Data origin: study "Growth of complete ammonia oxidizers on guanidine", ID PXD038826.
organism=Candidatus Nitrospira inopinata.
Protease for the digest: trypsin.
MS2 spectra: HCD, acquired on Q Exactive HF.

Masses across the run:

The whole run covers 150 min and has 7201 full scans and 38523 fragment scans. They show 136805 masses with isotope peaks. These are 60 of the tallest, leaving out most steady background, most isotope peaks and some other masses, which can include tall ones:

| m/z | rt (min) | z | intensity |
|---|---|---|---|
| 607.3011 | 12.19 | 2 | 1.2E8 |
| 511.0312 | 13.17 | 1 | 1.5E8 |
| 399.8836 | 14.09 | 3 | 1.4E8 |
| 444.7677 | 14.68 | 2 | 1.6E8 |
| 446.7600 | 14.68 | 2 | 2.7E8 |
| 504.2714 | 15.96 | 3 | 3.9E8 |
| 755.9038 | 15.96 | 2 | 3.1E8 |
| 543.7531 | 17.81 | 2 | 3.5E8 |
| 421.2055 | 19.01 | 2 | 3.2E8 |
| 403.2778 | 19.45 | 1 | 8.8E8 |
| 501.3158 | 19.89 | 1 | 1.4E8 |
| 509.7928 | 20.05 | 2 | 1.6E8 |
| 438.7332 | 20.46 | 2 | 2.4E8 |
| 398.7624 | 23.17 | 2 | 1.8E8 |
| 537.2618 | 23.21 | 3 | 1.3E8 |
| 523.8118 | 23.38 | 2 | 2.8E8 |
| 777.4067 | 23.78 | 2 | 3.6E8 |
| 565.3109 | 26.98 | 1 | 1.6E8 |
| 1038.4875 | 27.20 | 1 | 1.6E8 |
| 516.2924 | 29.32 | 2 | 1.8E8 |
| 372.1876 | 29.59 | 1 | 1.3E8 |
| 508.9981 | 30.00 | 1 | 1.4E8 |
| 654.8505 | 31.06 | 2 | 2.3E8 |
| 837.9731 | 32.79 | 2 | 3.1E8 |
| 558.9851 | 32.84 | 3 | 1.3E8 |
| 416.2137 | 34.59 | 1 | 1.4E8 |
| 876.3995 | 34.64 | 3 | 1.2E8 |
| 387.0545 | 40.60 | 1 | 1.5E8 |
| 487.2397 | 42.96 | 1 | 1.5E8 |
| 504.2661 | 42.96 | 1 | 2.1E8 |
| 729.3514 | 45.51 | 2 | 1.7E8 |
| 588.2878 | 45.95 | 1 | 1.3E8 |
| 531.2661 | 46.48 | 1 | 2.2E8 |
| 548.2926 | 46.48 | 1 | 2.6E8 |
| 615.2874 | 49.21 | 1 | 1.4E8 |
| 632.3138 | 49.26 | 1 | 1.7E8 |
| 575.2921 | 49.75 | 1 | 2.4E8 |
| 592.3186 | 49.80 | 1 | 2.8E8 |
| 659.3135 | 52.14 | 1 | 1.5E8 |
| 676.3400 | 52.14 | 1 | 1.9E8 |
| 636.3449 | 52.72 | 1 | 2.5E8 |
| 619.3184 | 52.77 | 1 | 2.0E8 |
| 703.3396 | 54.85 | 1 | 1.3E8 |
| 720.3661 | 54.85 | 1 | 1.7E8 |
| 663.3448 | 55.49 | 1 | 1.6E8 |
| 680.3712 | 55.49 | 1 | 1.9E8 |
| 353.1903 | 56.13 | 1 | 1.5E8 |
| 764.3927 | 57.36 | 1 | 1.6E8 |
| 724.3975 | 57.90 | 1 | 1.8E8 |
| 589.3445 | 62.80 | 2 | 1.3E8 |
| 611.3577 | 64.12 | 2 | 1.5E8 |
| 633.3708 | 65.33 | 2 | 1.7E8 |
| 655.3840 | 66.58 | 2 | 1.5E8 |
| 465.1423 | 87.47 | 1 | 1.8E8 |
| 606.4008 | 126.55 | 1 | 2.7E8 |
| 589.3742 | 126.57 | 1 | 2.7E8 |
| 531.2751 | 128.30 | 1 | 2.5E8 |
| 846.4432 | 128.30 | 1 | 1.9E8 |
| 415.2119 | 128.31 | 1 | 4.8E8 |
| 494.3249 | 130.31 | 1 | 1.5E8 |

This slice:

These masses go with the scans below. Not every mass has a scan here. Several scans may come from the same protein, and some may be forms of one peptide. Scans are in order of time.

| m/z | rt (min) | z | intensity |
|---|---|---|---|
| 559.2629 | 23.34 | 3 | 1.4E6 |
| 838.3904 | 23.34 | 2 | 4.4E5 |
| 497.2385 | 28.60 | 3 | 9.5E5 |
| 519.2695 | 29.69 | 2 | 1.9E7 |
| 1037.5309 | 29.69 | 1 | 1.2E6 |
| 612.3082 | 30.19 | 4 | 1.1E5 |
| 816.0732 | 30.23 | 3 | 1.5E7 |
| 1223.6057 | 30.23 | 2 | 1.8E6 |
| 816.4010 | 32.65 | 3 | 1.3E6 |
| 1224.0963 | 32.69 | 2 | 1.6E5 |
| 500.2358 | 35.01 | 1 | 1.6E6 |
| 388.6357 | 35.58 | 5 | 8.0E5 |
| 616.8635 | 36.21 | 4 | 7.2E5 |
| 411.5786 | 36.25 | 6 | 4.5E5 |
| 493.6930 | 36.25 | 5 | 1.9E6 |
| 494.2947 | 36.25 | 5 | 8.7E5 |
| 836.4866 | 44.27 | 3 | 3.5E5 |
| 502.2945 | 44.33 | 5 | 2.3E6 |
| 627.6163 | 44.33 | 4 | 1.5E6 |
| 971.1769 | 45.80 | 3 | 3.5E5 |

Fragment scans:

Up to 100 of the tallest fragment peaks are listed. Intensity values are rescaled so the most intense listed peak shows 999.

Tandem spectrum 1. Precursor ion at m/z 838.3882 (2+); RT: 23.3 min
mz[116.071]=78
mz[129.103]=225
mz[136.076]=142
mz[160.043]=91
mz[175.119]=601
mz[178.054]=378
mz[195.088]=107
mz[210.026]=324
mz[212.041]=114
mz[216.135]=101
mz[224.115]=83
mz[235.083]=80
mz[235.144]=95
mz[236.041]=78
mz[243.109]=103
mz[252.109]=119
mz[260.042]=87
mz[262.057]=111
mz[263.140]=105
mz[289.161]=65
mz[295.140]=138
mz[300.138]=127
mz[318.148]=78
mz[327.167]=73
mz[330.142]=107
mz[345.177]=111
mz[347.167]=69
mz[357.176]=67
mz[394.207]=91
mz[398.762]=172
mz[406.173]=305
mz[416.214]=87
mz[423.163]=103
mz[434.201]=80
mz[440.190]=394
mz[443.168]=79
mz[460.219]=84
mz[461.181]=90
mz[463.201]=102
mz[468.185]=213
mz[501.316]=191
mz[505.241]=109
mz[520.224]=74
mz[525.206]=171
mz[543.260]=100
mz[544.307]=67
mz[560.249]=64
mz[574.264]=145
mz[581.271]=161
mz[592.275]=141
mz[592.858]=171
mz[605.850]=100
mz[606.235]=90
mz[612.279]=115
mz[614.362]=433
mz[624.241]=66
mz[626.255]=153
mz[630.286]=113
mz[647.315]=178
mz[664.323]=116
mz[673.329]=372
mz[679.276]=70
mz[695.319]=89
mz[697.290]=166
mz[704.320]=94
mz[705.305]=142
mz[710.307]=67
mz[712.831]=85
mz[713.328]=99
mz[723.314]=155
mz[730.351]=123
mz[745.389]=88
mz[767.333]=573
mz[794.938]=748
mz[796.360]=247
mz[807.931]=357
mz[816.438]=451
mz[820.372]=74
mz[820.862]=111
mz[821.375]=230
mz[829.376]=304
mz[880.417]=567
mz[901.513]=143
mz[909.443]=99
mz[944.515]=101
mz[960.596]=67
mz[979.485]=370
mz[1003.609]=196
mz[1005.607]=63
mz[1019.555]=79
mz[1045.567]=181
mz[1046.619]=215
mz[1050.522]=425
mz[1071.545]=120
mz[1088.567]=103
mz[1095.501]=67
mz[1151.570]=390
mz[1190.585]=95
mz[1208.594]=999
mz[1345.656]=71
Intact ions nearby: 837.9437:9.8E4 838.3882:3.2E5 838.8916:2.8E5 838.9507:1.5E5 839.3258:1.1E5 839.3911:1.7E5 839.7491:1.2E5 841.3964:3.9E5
Putative IDs:
#1 SENHGTAVIGEFSGDR, 99%
Protein: Serine protease (NITINOP_1488, A0A0S4KRT8, Candidatus Nitrospira)
Fragment assignments: y1 at 175.119 | y3-17 at 330.142 | y3 at 347.167 | y4 at 434.201 | a4 at 440.190 | b4 at 468.185 | b5 at 525.206 | y5 at 581.271 | b6 at 626.255 | y13-18(2+) at 664.323 | y13(2+) at 673.329 | b7-18 at 679.276 | b7 at 697.290 | y6 at 710.307 | y14(2+) at 730.351 | y7 at 767.333 | b8 at 796.360 | parent-18(2+) at 829.376 | y8 at 880.417 | b9 at 909.443 | y9 at 979.485 | y10 at 1050.522 | b11 at 1095.501 | y11 at 1151.570 | y12-18 at 1190.585 | y12 at 1208.594 | y13 at 1345.656

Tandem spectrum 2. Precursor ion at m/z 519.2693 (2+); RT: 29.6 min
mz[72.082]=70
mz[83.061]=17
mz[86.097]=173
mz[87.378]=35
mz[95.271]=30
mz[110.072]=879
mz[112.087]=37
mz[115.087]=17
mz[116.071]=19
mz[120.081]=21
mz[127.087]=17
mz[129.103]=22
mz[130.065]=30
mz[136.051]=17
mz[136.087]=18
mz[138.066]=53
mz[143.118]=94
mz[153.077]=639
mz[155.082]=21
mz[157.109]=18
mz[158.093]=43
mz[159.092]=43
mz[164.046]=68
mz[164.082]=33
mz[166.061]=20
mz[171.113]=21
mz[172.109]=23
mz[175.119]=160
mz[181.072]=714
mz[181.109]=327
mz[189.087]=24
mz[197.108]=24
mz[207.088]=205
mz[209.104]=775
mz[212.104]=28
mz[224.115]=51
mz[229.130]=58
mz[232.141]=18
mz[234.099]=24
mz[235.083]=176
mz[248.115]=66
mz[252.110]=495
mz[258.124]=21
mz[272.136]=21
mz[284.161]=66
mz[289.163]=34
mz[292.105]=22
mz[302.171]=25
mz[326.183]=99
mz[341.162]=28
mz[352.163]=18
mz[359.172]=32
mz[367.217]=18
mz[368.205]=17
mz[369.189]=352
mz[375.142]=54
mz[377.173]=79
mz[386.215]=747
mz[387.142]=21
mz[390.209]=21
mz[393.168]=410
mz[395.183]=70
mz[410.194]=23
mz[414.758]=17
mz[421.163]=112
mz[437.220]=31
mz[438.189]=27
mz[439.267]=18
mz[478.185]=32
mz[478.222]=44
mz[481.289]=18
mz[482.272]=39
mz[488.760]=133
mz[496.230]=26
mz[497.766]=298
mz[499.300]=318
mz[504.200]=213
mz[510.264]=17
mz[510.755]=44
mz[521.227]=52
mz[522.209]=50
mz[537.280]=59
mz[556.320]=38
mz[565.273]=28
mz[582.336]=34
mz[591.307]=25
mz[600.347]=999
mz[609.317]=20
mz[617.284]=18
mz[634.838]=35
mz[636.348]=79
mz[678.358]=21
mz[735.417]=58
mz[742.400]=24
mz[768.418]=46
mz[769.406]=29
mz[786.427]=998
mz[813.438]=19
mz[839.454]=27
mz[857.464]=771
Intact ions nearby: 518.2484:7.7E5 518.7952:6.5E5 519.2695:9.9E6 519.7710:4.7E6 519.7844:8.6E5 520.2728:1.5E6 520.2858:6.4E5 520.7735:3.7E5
Putative IDs:
#1 (+43.01)-HAWTLPGGR, 90%
Protein: Serine protease (NITINOP_1488, A0A0S4KRT8, Candidatus Nitrospira)
Fragment assignments: imm. L/I at 86.097 | imm. H at 110.072 | imm. R-17 at 112.087 | int PG-28 at 127.087 | a1 at 153.077 | int PG at 155.082 | y1-18 at 157.109 | y1-17 at 158.093 | imm. W at 159.092 | y1 at 175.119 | b1 at 181.072 | int PGG at 212.104 | a2 at 224.115 | y2 at 232.141 | b2-18 at 234.099 | b2 at 252.110 | int AW at 258.124 | y3-17 at 272.136 | y3 at 289.163 | int AWT-18 at 341.162 | int AWT at 359.172 | y4-18 at 368.205 | y4-17 at 369.189 | y4 at 386.215 | a3 at 410.194 | b3 at 438.189 | y5-17 at 482.272 | y5 at 499.300 | parent-18(2+) at 510.264 | parent-17(2+) at 510.755 | b4-18 at 521.227 | y6-18 at 582.336 | y6 at 600.347 | y7-18 at 768.418 | y7-17 at 769.406 | y7 at 786.427 | y8-18 at 839.454 | y8 at 857.464

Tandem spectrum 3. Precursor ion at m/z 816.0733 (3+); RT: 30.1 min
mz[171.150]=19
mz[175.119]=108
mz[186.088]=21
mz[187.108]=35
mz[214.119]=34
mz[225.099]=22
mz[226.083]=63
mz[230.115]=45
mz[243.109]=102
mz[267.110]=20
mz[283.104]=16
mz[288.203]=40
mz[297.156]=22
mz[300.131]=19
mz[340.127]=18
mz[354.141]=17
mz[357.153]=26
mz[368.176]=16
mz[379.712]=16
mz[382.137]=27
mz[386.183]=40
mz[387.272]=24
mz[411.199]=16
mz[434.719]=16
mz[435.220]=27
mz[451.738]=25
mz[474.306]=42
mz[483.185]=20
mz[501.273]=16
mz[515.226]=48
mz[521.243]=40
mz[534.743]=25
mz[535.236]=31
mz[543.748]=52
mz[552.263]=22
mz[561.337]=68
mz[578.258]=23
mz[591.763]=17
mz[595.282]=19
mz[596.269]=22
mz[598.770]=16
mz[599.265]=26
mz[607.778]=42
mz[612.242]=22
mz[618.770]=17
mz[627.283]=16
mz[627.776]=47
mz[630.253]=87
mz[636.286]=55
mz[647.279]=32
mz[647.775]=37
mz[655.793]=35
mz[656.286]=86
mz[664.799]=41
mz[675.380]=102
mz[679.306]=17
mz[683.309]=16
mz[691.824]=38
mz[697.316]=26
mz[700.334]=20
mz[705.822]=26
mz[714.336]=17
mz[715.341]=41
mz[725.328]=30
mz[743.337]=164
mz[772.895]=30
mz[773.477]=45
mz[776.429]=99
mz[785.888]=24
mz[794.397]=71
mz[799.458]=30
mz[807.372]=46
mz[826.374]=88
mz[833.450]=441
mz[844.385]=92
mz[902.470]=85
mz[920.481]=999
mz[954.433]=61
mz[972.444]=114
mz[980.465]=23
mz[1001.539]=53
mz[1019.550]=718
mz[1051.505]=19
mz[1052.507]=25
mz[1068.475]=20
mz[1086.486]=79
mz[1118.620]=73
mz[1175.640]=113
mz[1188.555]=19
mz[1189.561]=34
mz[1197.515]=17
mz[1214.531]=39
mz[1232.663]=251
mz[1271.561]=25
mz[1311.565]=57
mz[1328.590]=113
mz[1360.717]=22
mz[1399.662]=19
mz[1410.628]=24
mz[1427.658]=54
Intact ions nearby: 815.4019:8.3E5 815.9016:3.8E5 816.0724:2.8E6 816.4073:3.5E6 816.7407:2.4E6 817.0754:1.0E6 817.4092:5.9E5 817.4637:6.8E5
Putative IDs:
#1 FTHEDLTQNQGGVVSGTNSSVLR, 99%
Protein: Serine protease (NITINOP_1488, A0A0S4KRT8, Candidatus Nitrospira)
Fragment assignments: y1 at 175.119 | int QG at 186.088 | int VS at 187.108 | int GGV at 214.119 | int TQ at 230.115 | int QN at 243.109 | int HE at 267.110 | y2 at 288.203 | int NQG at 300.131 | int NQGG at 357.153 | b3-18 at 368.176 | y7-18(2+) at 379.712 | int HED at 382.137 | b3 at 386.183 | y3 at 387.272 | y9-18(2+) at 451.738 | y4 at 474.306 | int THED at 483.185 | y10-18(2+) at 501.273 | b4 at 515.226 | b9-18(2+) at 534.743 | b9-17(2+) at 535.236 | b9(2+) at 543.748 | y5 at 561.337 | b10-18(2+) at 598.770 | b10-17(2+) at 599.265 | b10(2+) at 607.778 | b5-18 at 612.242 | b11-18(2+) at 627.283 | b11-17(2+) at 627.776 | b5 at 630.253 | b11(2+) at 636.286 | b12-18(2+) at 655.793 | b12-17(2+) at 656.286 | b12(2+) at 664.799 | y6 at 675.380 | b13-17(2+) at 705.822 | b13(2+) at 714.336 | a6 at 715.341 | b6-18 at 725.328 | b6 at 743.337 | y7 at 776.429 | b7-18 at 826.374 | y8 at 833.450 | b7 at 844.385 | y9-18 at 902.470 | y9 at 920.481 | b8-18 at 954.433 | b8 at 972.444 | y10-18 at 1001.539 | y10 at 1019.550 | b9-18 at 1068.475 | b9 at 1086.486 | y11 at 1118.620 | y12 at 1175.640 | b10-17 at 1197.515 | y13 at 1232.663 | b11 at 1271.561 | b12-17 at 1311.565 | b12 at 1328.590 | y14 at 1360.717 | a13 at 1399.662 | b13-17 at 1410.628 | b13 at 1427.658

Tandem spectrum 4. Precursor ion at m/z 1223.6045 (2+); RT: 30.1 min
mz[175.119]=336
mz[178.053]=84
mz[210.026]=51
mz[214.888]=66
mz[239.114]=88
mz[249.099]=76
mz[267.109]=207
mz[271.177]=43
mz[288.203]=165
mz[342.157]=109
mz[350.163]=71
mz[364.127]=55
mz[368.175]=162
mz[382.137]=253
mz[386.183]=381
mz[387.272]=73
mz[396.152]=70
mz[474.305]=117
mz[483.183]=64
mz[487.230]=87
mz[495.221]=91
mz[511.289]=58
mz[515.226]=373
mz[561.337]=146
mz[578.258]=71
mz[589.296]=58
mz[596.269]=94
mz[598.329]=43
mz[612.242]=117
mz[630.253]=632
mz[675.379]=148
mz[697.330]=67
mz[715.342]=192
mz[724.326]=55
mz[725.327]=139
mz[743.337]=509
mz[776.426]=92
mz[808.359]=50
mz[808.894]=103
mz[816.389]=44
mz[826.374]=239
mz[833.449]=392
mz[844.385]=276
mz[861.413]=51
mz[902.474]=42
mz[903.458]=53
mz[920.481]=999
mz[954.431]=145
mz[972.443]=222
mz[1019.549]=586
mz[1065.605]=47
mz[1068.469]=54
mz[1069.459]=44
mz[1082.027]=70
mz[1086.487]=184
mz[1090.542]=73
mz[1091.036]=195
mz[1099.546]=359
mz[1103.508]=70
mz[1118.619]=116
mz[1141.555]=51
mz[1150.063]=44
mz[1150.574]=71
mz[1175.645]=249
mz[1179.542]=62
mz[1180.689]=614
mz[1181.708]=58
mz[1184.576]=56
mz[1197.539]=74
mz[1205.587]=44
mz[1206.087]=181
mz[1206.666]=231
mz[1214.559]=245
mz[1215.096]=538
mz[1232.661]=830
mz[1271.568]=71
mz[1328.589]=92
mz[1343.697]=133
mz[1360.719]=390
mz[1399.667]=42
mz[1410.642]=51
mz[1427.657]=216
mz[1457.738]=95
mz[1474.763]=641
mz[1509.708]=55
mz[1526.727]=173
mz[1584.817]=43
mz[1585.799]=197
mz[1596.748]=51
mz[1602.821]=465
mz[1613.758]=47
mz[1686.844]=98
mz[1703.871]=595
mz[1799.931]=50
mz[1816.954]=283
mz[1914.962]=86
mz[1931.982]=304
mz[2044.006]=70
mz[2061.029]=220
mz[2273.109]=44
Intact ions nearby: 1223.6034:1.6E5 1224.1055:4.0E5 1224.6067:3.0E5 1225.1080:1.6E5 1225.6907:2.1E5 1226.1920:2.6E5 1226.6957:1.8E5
Same neutral mass as scan 3, at another charge and at about the same time. Shared peaks include that scan's y7, y8, y9, y10, y11, y12, y13 and y14.
Putative IDs:
#1 FTHEDLTQNQGGVVSGTNSSVLR, 99%
Protein: Serine protease (NITINOP_1488, A0A0S4KRT8, Candidatus Nitrospira)
Fragment assignments: y1 at 175.119 | int TH at 239.114 | int HE-18 at 249.099 | int HE at 267.109 | y2-17 at 271.177 | y2 at 288.203 | int HED-18 at 364.127 | b3-18 at 368.175 | int HED at 382.137 | b3 at 386.183 | y3 at 387.272 | y4 at 474.305 | int THED at 483.183 | a4 at 487.230 | int HEDL at 495.221 | b4 at 515.226 | y5 at 561.337 | b5-18 at 612.242 | b5 at 630.253 | y6 at 675.379 | a6 at 715.342 | b6-18 at 725.327 | b6 at 743.337 | y7 at 776.426 | a7 at 816.389 | b7-18 at 826.374 | y8 at 833.449 | b7 at 844.385 | y9-18 at 902.474 | y9-17 at 903.458 | y9 at 920.481 | b8-18 at 954.431 | b8 at 972.443 | y10 at 1019.549 | b9-18 at 1068.469 | b9-17 at 1069.459 | b9 at 1086.487 | y21-18(2+) at 1090.542 | y21-17(2+) at 1091.036 | y21(2+) at 1099.546 | y11 at 1118.619 | y22-17(2+) at 1141.555 | y22(2+) at 1150.063 | y22(2+) M+1 at 1150.574 | y12 at 1175.645 | parent-17(2+) at 1215.096 | y13 at 1232.661 | b11 at 1271.568 | b12 at 1328.589 | y14-17 at 1343.697 | y14 at 1360.719 | a13 at 1399.667 | b13-17 at 1410.642 | b13 at 1427.657 | y15-17 at 1457.738 | y15 at 1474.763 | b14-17 at 1509.708 | b14 at 1526.727 | y16-18 at 1584.817 | y16-17 at 1585.799 | y16 at 1602.821 | b15 at 1613.758 | y17-17 at 1686.844 | y17 at 1703.871 | y18-17 at 1799.931 | y18 at 1816.954 | y19-17 at 1914.962 | y19 at 1931.982 | y20-17 at 2044.006 | y20 at 2061.029

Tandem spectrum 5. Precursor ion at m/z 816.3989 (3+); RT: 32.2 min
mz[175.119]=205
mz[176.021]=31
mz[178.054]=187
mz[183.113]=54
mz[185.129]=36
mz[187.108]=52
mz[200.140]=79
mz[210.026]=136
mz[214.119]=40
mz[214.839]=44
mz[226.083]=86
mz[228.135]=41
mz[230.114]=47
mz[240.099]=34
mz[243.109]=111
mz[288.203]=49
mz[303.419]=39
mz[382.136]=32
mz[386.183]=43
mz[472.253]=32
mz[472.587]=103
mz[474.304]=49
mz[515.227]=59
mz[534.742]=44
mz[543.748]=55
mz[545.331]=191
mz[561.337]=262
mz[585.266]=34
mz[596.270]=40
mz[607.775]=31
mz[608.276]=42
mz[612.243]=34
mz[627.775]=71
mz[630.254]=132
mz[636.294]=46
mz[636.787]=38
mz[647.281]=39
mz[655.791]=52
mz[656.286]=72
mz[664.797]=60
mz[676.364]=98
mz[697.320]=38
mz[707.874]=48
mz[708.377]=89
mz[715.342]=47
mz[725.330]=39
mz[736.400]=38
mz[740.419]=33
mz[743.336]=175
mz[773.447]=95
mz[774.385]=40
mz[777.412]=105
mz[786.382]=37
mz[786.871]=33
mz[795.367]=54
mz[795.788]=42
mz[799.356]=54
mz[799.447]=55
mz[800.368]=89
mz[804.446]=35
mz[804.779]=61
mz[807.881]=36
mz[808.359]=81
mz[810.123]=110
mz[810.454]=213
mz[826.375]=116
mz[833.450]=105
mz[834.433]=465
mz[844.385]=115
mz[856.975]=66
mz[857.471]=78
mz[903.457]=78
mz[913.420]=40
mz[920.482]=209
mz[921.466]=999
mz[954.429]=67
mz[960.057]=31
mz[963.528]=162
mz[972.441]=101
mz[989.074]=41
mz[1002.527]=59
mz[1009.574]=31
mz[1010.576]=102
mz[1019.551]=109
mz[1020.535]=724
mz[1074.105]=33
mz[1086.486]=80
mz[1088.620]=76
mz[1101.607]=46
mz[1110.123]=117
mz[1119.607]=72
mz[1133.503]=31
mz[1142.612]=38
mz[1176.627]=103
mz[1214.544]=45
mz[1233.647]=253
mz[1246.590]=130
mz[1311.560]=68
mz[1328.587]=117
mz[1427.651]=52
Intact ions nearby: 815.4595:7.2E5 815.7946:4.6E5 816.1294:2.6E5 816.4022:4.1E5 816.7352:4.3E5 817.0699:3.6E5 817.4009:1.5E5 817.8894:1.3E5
Against scan 3, this peptide measures about 0.98 Da heavier. The peaks in common include that scan's b11(2+), b12, b12(2+), b13, y1, y2, y4 and y5. Shifted by that mass: that scan's y6 to 676.364, y7 to 777.412, y8 to 834.433, y9 to 921.466, y10 to 1020.535.
Putative IDs:
#1 FTHEDLTQNQGGVVSGTN(+0.98)SSVLR, 99%
Protein: Serine protease (NITINOP_1488, A0A0S4KRT8, Candidatus Nitrospira)
Fragment assignments: y1 at 175.119 | int VS at 187.108 | int GGV at 214.119 | int TQ at 230.114 | int QN at 243.109 | y2 at 288.203 | int HED at 382.136 | b3 at 386.183 | y4 at 474.304 | b4 at 515.227 | b9-18(2+) at 534.742 | b9(2+) at 543.748 | y5 at 561.337 | b10(2+) at 607.775 | b10(2+) M+1 at 608.276 | b5-18 at 612.243 | b11-17(2+) at 627.775 | b5 at 630.254 | b11(2+) at 636.294 | b12-18(2+) at 655.791 | b12-17(2+) at 656.286 | b12(2+) at 664.797 | y6 at 676.364 | a6 at 715.342 | b6-18 at 725.330 | b6 at 743.336 | y7 at 777.412 | b7-18 at 826.375 | y8 at 834.433 | b7 at 844.385 | y9-18 at 903.457 | y9 at 921.466 | b8-18 at 954.429 | b8 at 972.441 | y10-18 at 1002.527 | y10 at 1020.535 | b9 at 1086.486 | y11 at 1119.607 | y12 at 1176.627 | b10 at 1214.544 | y13 at 1233.647 | b12-17 at 1311.560 | b12 at 1328.587 | b13 at 1427.651

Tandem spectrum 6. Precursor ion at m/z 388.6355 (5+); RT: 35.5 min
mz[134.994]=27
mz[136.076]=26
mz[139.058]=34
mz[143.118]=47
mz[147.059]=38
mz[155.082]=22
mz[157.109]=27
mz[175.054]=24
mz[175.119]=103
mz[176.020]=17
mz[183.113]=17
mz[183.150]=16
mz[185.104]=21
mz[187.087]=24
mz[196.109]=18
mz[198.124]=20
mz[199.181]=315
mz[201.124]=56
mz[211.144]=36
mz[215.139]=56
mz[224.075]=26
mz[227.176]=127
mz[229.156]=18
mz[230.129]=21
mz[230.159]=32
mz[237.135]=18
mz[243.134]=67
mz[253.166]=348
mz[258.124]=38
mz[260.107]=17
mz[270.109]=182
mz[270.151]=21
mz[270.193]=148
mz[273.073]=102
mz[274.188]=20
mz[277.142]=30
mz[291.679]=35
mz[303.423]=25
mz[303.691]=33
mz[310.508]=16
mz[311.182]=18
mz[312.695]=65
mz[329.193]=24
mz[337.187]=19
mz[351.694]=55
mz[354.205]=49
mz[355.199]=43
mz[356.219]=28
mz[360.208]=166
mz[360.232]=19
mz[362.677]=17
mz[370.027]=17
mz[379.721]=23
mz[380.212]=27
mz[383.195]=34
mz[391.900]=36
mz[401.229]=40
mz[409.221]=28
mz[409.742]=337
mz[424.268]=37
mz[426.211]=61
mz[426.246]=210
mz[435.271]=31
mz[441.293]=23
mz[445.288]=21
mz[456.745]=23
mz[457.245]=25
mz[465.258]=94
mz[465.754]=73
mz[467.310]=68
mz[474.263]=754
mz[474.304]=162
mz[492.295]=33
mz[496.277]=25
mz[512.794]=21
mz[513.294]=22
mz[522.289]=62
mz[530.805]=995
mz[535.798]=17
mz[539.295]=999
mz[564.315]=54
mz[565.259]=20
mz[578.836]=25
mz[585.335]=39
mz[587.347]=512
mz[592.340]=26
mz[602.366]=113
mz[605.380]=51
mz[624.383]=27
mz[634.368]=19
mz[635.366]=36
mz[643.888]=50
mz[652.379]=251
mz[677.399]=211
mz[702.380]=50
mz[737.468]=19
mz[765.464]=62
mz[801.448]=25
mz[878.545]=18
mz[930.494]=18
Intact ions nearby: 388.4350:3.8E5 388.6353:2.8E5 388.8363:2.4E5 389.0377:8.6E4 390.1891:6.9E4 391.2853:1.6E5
Putative IDs:
#1 LRPGDIILLEVHRPGPR as its M+1 isotope, 99%
Protein: Serine protease (NITINOP_1488, A0A0S4KRT8, Candidatus Nitrospira)
Fragment assignments: int PG at 155.082 | y1-18 at 157.109 | y1 at 175.119 | int II-28 at 199.181 | int LE-28 at 215.139 | int II at 227.176 | int VH at 237.135 | int LE at 243.134 | b2-17 at 253.166 | int PGD at 270.109 | b5(2+) at 270.151 | b2 at 270.193 | y5(2+) at 291.679 | y3-18 at 311.182 | y3 at 329.193 | y6-17(2+) at 351.694 | y9(3+) at 354.205 | int LLE at 356.219 | y6(2+) at 360.208 | int PGDI at 383.195 | y10(3+) at 391.900 | y7-17(2+) at 401.229 | y4-17 at 409.221 | y7(2+) at 409.742 | b4 at 424.268 | int RPGD at 426.211 | y4 at 426.246 | y8-18(2+) at 465.258 | y8-17(2+) at 465.754 | y8(2+) at 474.263 | int PGDII at 496.277 | y9-17(2+) at 522.289 | y9(2+) at 530.805 | b5 at 539.295 | y10-17(2+) at 578.836 | y10(2+) at 587.347 | a6 at 624.383 | b6-18 at 634.368 | b6-18 M+1 at 635.366 | y11(2+) at 643.888 | b6 at 652.379 | y6-17 at 702.380 | a7 at 737.468 | b7 at 765.464 | y7-17 at 801.448 | b8 at 878.545 | y8-17 at 930.494

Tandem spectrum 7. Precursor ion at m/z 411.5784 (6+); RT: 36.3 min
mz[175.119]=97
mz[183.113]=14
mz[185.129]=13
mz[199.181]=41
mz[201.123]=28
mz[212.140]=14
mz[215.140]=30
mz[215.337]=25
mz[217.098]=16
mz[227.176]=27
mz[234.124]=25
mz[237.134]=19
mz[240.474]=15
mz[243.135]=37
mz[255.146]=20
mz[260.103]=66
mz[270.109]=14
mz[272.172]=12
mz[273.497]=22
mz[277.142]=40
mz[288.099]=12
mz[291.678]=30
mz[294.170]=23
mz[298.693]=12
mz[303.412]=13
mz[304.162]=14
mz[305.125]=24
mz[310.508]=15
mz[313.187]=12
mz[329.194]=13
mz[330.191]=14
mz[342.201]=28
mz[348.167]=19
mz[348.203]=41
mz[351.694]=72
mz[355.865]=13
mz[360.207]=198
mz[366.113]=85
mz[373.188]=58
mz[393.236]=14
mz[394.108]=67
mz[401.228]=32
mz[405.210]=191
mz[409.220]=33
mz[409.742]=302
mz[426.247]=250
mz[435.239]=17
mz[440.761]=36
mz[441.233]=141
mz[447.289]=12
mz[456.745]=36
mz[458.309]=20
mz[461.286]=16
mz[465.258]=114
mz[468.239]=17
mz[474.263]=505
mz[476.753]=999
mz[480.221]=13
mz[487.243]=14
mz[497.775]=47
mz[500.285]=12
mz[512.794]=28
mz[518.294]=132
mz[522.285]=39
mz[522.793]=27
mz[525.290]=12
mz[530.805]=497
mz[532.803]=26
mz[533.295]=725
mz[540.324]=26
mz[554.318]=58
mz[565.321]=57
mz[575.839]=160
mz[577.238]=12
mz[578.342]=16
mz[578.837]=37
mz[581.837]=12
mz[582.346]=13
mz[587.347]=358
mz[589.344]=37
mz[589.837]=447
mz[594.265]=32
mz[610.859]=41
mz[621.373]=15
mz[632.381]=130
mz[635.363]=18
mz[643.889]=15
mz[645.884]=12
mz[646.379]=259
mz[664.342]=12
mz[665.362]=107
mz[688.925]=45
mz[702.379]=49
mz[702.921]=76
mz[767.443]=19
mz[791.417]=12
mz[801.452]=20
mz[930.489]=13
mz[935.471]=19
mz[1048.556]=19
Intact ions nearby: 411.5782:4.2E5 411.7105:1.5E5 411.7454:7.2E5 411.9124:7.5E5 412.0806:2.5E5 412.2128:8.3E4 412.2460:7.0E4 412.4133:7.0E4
Putative IDs:
#1 IAADRLRPGDIILLEVHRPGPR, 99%
Protein: Serine protease (NITINOP_1488, A0A0S4KRT8, Candidatus Nitrospira)
Fragment assignments: y1 at 175.119 | b2 at 185.129 | int II-28 at 199.181 | int LE-28 at 215.140 | int II at 227.176 | int VH at 237.134 | y6(3+) at 240.474 | int LE at 243.135 | y2-17 at 255.146 | int PGD at 270.109 | y2 at 272.172 | y7(3+) at 273.497 | y5(2+) at 291.678 | int HR at 294.170 | y3 at 329.194 | int DII at 342.201 | y6-17(2+) at 351.694 | b10(3+) at 355.865 | y6(2+) at 360.207 | int VHR at 393.236 | y7-17(2+) at 401.228 | y4-17 at 409.220 | y7(2+) at 409.742 | y4 at 426.247 | y8-18(2+) at 465.258 | y8(2+) at 474.263 | y9(2+) at 530.805 | b10(2+) at 533.295 | y5-17 at 565.321 | y10-18(2+) at 578.342 | y10-17(2+) at 578.837 | y5 at 582.346 | y10(2+) at 587.347 | b11(2+) at 589.837 | y11(2+) at 643.889 | b12(2+) at 646.379 | y6-17 at 702.379 | b13(2+) at 702.921 | y7-17 at 801.452 | y8-17 at 930.489 | b10-17 at 1048.556

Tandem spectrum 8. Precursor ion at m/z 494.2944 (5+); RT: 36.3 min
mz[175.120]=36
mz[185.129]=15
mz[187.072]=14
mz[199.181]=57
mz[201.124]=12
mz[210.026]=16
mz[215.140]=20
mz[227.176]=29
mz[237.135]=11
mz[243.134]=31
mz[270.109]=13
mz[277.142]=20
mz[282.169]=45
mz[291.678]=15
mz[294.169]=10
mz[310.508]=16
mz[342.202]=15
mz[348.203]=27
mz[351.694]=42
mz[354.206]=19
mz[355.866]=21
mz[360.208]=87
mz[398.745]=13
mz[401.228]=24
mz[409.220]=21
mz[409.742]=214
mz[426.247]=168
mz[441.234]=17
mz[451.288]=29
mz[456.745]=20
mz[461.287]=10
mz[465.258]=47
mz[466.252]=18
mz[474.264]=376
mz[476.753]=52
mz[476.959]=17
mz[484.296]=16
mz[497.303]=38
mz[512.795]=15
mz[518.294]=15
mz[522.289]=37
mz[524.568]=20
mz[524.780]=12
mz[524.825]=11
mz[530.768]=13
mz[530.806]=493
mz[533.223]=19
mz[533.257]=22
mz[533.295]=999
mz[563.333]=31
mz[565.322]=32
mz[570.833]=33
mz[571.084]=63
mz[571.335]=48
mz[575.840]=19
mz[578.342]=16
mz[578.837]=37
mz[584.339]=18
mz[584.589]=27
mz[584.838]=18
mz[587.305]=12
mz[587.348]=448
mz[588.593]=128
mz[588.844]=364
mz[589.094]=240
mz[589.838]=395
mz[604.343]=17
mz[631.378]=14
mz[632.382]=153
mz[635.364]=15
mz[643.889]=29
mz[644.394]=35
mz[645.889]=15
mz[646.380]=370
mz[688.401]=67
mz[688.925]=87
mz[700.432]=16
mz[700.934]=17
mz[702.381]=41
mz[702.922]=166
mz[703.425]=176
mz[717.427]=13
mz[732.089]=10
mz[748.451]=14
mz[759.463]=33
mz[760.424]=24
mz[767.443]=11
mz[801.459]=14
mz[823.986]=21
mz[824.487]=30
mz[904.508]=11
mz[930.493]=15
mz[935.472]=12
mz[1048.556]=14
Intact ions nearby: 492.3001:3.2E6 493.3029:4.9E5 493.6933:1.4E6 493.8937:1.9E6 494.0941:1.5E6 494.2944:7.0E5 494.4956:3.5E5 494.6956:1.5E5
Putative IDs:
#1 IAADRLRPGDIILLEVHRPGPR as its M+3 isotope, 99%
Protein: Serine protease (NITINOP_1488, A0A0S4KRT8, Candidatus Nitrospira)
Fragment assignments: y1 at 175.120 | b2 at 185.129 | int AD at 187.072 | int II-28 at 199.181 | int LE-28 at 215.140 | int II at 227.176 | int VH at 237.135 | int LE at 243.134 | int PGD at 270.109 | y5(2+) at 291.678 | int HR at 294.169 | int DII at 342.202 | y6-17(2+) at 351.694 | y9(3+) at 354.206 | b10(3+) at 355.866 | y6(2+) at 360.208 | b7(2+) at 398.745 | y7-17(2+) at 401.228 | y4-17 at 409.220 | y7(2+) at 409.742 | y4 at 426.247 | y8-18(2+) at 465.258 | y8(2+) at 474.264 | y9-17(2+) at 522.289 | b10-17(2+) at 524.780 | y9(2+) at 530.806 | b10(2+) at 533.295 | y5-17 at 565.322 | y10-18(2+) at 578.342 | y10-17(2+) at 578.837 | y10(2+) at 587.348 | b11(2+) at 589.838 | y11(2+) at 643.889 | y11(2+) M+1 at 644.394 | b12(2+) at 646.380 | y12(2+) at 700.432 | y12(2+) M+1 at 700.934 | y6-17 at 702.381 | b13(2+) at 702.922 | b13(2+) M+1 at 703.425 | b14(2+) at 759.463 | b15(2+) at 823.986 | b15(2+) M+1 at 824.487 | y8-17 at 930.493 | b10-17 at 1048.556

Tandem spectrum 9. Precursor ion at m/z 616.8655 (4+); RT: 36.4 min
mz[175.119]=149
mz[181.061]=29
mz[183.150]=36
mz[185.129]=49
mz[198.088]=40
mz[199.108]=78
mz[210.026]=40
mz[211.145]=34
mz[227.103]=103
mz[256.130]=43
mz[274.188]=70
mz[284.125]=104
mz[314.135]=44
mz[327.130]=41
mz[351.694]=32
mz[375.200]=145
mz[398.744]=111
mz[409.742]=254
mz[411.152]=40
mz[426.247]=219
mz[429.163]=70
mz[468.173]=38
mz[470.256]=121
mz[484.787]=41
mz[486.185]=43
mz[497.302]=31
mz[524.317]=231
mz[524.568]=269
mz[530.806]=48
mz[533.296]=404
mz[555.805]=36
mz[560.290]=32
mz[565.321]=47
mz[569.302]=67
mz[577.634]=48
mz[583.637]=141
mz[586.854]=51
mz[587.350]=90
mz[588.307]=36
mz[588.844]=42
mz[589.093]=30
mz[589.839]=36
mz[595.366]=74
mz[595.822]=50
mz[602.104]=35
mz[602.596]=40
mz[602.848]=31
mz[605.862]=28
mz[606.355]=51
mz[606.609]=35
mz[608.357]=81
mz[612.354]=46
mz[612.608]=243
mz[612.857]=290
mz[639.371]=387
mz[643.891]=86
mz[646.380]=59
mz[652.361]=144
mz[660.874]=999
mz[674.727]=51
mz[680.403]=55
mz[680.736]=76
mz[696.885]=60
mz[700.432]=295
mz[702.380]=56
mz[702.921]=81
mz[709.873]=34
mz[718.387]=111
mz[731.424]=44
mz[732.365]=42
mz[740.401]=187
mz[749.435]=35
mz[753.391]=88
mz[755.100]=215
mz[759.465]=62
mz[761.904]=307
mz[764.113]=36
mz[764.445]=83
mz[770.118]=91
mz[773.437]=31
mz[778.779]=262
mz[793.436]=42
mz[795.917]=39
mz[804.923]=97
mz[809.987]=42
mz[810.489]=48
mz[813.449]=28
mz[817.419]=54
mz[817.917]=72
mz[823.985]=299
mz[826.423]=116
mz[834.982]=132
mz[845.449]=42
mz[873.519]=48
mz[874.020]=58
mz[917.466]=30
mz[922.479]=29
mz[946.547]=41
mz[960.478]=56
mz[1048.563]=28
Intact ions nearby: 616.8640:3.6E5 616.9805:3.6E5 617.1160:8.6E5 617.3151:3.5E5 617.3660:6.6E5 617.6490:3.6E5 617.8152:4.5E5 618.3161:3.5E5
Same neutral mass as scan 7, in a different charge state and at about the same time. Recurring here: scan 7's b12(2+), b13(2+), y1, y4, y7(2+), y9(2+), y10(2+) and y11(2+).
Putative IDs:
#1 IAADRLRPGDIILLEVHRPGPR, 99%
Protein: Serine protease (NITINOP_1488, A0A0S4KRT8, Candidatus Nitrospira)
Fragment assignments: y1 at 175.119 | b2 at 185.129 | y6-17(2+) at 351.694 | b7(2+) at 398.744 | y7(2+) at 409.742 | y4 at 426.247 | y9(2+) at 530.806 | b10(2+) at 533.296 | y5-17 at 565.321 | y10(2+) at 587.350 | b11(2+) at 589.839 | parent-17(4+) at 612.608 | parent-17(4+) M+1 at 612.857 | y11(2+) at 643.891 | b12(2+) at 646.380 | b18(3+) at 680.403 | b18(3+) M+1 at 680.736 | y12(2+) at 700.432 | y6-17 at 702.380 | b13(2+) at 702.921 | y13-17(2+) at 749.435 | b14(2+) at 759.465 | b21(3+) at 764.113 | b21(3+) M+1 at 764.445 | b15(2+) at 823.985 | y15(2+) at 834.982 | b16(2+) at 873.519 | b16(2+) M+1 at 874.020 | b10-17 at 1048.563

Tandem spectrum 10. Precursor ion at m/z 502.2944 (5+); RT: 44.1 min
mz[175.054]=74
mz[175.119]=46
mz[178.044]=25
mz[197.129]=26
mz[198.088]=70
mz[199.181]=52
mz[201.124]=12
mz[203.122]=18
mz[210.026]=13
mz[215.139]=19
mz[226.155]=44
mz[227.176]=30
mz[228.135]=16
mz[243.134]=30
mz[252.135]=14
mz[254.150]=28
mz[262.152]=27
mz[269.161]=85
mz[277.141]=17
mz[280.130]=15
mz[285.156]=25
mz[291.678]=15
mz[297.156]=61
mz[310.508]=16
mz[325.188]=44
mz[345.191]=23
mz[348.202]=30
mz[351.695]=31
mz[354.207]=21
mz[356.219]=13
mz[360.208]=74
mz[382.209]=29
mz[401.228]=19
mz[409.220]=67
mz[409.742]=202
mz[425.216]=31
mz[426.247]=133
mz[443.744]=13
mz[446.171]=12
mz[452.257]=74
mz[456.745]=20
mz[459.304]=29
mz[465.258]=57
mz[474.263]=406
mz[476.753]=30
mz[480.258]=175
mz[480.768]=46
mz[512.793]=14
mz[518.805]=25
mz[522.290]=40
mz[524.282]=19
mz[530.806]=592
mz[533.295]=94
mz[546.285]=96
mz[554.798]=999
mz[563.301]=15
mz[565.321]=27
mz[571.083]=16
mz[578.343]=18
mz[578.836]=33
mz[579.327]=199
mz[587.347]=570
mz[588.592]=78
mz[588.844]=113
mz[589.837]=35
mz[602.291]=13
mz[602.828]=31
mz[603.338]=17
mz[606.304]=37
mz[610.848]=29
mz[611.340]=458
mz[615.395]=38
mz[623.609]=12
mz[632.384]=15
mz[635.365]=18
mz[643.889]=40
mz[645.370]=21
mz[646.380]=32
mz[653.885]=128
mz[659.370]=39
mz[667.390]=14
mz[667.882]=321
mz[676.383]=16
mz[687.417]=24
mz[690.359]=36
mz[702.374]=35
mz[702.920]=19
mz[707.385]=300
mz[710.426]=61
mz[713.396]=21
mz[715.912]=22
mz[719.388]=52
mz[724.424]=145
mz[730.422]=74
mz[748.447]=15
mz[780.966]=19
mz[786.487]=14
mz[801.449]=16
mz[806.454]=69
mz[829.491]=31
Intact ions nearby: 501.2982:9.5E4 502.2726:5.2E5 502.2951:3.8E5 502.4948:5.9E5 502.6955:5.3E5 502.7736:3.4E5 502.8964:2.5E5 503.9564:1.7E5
Compared with scan 9, the neutral mass is about 43.00 Da heavier. Recurring here: scan 9's y1, y4, y7(2+), y9(2+), y10(2+) and y11(2+). Moved by the same mass, divided by the ion's charge: scan 9's b2 to 228.135, b10(2+) to 554.798, b11(2+) to 611.340, b12(2+) to 667.882, b13(2+) to 724.424.
Putative IDs:
#1 (+43.01)-IAADRLRPGDIILLEVHRPGPR, 85%
Protein: Serine protease (NITINOP_1488, A0A0S4KRT8, Candidatus Nitrospira)
Fragment assignments: y1 at 175.119 | int II-28 at 199.181 | int LE-28 at 215.139 | int II at 227.176 | b2 at 228.135 | int LE at 243.134 | int PGP at 252.135 | b5-17(2+) at 277.141 | y5(2+) at 291.678 | y6-17(2+) at 351.695 | y9(3+) at 354.207 | int LLE at 356.219 | y6(2+) at 360.208 | y7-17(2+) at 401.228 | y4-17 at 409.220 | y7(2+) at 409.742 | y4 at 426.247 | y8-18(2+) at 465.258 | y8(2+) at 474.263 | y9-17(2+) at 522.290 | y9(2+) at 530.806 | b10-17(2+) at 546.285 | b10(2+) at 554.798 | y5-17 at 565.321 | y10-18(2+) at 578.343 | y10-17(2+) at 578.836 | y10(2+) at 587.347 | b11-17(2+) at 602.828 | b11(2+) at 611.340 | y11(2+) at 643.889 | b12-17(2+) at 659.370 | b12(2+) at 667.882 | b13-17(2+) at 715.912 | b13(2+) at 724.424 | b14(2+) at 780.966 | y7-17 at 801.449

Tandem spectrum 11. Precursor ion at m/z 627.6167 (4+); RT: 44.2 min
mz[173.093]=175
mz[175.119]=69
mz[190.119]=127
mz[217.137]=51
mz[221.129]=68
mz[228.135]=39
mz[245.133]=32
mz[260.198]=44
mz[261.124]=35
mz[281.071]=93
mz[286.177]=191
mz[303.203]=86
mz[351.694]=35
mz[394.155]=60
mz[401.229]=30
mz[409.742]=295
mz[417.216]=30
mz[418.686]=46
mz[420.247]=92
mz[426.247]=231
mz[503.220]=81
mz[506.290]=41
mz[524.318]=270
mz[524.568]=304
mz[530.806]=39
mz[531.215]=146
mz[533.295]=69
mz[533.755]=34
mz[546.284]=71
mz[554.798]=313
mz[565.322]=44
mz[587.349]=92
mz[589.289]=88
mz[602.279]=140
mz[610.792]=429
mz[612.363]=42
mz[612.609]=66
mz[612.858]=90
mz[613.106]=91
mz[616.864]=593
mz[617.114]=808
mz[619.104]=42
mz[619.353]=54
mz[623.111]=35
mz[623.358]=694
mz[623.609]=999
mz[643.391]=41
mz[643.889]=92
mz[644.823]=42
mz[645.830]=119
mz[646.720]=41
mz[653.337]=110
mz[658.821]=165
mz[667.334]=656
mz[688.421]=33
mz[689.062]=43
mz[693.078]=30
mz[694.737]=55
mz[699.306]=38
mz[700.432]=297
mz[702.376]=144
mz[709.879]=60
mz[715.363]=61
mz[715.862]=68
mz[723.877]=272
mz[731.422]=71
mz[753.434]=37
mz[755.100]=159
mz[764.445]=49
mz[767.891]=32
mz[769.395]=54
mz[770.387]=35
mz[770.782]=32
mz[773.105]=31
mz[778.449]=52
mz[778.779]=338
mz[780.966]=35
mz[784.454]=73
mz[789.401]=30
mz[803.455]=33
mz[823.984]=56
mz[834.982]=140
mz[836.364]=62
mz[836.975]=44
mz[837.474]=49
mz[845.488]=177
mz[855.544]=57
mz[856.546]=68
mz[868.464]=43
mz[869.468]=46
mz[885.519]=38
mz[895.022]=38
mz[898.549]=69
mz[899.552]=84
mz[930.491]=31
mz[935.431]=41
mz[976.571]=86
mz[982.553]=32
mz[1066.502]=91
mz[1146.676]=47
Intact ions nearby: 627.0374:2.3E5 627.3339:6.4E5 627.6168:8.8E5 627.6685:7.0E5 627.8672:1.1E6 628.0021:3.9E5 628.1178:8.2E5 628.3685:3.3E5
Same neutral mass as scan 10, in a different charge state and at about the same time. The peaks in common include that scan's b10(2+), b14(2+), y1, y4, y7(2+), y9(2+), y10(2+) and y11(2+).
Putative IDs:
#1 (+43.01)-IAADRLRPGDIILLEVHRPGPR, 70%
Protein: Serine protease (NITINOP_1488, A0A0S4KRT8, Candidatus Nitrospira), if the peptide is right
Fragment assignments: y1 at 175.119 | b2 at 228.135 | y6-17(2+) at 351.694 | y7-17(2+) at 401.229 | y7(2+) at 409.742 | b7(2+) at 420.247 | y4 at 426.247 | y9(2+) at 530.806 | b10-17(2+) at 546.284 | b10(2+) at 554.798 | y5-17 at 565.322 | y10(2+) at 587.349 | parent-18(4+) at 623.111 | parent-17(4+) at 623.358 | parent-17(4+) M+1 at 623.609 | y11(2+) at 643.889 | y17(3+) at 646.720 | b18(3+) at 694.737 | y12(2+) at 700.432 | y6-17 at 702.376 | b21(3+) at 778.449 | b14(2+) at 780.966 | y21(3+) at 784.454 | y15(2+) at 834.982 | b15-17(2+) at 836.975 | b15-17(2+) M+1 at 837.474 | b15(2+) at 845.488 | b16(2+) at 895.022 | y8-17 at 930.491

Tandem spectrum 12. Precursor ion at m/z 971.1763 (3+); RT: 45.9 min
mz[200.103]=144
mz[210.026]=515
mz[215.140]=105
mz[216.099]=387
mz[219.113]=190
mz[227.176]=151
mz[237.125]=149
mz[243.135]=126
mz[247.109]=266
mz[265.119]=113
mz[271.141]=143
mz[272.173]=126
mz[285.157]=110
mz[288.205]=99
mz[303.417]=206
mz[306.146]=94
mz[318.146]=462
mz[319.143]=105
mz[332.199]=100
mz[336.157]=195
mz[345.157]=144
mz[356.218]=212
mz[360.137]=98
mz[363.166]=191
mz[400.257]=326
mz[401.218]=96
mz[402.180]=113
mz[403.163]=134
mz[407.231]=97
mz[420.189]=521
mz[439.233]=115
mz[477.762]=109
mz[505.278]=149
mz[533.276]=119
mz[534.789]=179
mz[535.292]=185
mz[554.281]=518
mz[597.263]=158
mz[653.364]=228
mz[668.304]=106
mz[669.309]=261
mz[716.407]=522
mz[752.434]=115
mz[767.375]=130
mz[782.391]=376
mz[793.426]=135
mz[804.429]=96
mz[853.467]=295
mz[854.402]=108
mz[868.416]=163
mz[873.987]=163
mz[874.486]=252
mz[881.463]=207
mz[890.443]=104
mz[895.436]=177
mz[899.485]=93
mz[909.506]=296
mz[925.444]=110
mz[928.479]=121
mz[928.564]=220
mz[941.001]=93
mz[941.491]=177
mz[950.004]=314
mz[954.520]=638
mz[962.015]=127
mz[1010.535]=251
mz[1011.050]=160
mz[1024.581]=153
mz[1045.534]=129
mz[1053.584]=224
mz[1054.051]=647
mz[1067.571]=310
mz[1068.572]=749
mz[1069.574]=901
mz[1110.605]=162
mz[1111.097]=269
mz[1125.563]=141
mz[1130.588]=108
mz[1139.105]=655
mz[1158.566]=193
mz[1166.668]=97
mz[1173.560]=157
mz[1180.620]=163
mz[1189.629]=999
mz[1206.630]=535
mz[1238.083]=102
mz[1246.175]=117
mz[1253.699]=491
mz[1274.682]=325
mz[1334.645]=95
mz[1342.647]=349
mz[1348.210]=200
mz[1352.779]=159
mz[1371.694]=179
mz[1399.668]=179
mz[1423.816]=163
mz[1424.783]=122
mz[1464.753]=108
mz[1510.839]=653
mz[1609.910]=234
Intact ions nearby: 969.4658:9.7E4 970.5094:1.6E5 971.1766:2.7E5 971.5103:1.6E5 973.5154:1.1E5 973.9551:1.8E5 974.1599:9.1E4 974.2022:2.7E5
Putative IDs:
#1 NTFGITGISSDAHVSAVSLVTHGTAQAIR as its M+1 isotope, 99%
Protein: Serine protease (NITINOP_1488, A0A0S4KRT8, Candidatus Nitrospira)
Fragment assignments: int AQ at 200.103 | int IT at 215.140 | b2 at 216.099 | int AQA at 271.141 | y2 at 288.205 | int TFG at 306.146 | b3-18 at 345.157 | b3 at 363.166 | b4-18 at 402.180 | b4-17 at 403.163 | b4 at 420.189 | y9(2+) at 477.762 | a5 at 505.278 | b5 at 533.276 | y7 at 716.407 | b8 at 804.429 | y8 at 853.467 | y17(2+) at 873.987 | y17(2+) M+1 at 874.486 | y18(2+) at 909.506 | y9 at 954.520 | y20(2+) at 1010.535 | y21-17(2+) at 1045.534 | y10 at 1053.584 | y21(2+) at 1054.051 | y23-17(2+) at 1130.588 | y23(2+) at 1139.105 | y11 at 1166.668 | y24-18(2+) at 1180.620 | y24(2+) at 1189.629 | y25(2+) at 1246.175 | y12 at 1253.699 | y26(2+) at 1274.682 | y27(2+) at 1348.210 | y13 at 1352.779 | y14 at 1423.816 | y15 at 1510.839 | y16 at 1609.910

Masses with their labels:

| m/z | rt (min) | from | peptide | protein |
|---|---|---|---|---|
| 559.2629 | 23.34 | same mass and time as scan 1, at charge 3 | SENHGTAVIGEFSGDR | Serine protease (A0A0S4KRT8) |
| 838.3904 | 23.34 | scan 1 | SENHGTAVIGEFSGDR | Serine protease (A0A0S4KRT8) |
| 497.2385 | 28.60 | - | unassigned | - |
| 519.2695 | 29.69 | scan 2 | (+43.01)-HAWTLPGGR | Serine protease (A0A0S4KRT8) |
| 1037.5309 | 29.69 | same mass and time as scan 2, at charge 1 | (+43.01)-HAWTLPGGR | Serine protease (A0A0S4KRT8) |
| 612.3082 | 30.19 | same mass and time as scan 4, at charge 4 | FTHEDLTQNQGGVVSGTNSSVLR | Serine protease (A0A0S4KRT8) |
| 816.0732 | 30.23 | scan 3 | FTHEDLTQNQGGVVSGTNSSVLR | Serine protease (A0A0S4KRT8) |
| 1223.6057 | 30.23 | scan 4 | FTHEDLTQNQGGVVSGTNSSVLR | Serine protease (A0A0S4KRT8) |
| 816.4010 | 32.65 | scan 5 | FTHEDLTQNQGGVVSGTN(+0.98)SSVLR | Serine protease (A0A0S4KRT8) |
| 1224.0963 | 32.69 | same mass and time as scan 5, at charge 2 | FTHEDLTQNQGGVVSGTN(+0.98)SSVLR | Serine protease (A0A0S4KRT8) |
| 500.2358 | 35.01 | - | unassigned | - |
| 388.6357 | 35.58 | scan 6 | LRPGDIILLEVHRPGPR as its M+1 isotope | Serine protease (A0A0S4KRT8) |
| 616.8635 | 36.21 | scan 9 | IAADRLRPGDIILLEVHRPGPR | Serine protease (A0A0S4KRT8) |
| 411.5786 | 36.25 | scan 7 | IAADRLRPGDIILLEVHRPGPR | Serine protease (A0A0S4KRT8) |
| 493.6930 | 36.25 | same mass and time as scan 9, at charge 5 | IAADRLRPGDIILLEVHRPGPR | Serine protease (A0A0S4KRT8) |
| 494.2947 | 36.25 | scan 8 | IAADRLRPGDIILLEVHRPGPR as its M+3 isotope | Serine protease (A0A0S4KRT8) |
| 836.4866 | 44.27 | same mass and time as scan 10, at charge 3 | (+43.01)-IAADRLRPGDIILLEVHRPGPR | Serine protease (A0A0S4KRT8) |
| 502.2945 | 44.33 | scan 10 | (+43.01)-IAADRLRPGDIILLEVHRPGPR | Serine protease (A0A0S4KRT8) |
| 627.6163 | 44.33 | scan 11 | (+43.01)-IAADRLRPGDIILLEVHRPGPR (uncertain) | Serine protease (A0A0S4KRT8), if the peptide is right |
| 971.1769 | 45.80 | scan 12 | NTFGITGISSDAHVSAVSLVTHGTAQAIR as its M+1 isotope | Serine protease (A0A0S4KRT8) |

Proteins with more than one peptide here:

- Scans 1, 2, 3, 4, 5, 6, 7, 8, 9, 10 and 12: 6 peptides of Serine protease (NITINOP_1488, A0A0S4KRT8, Candidatus Nitrospira). These scans cover residues 172-180 and 195-284 of its 611 residues. Scan 11 may belong here too.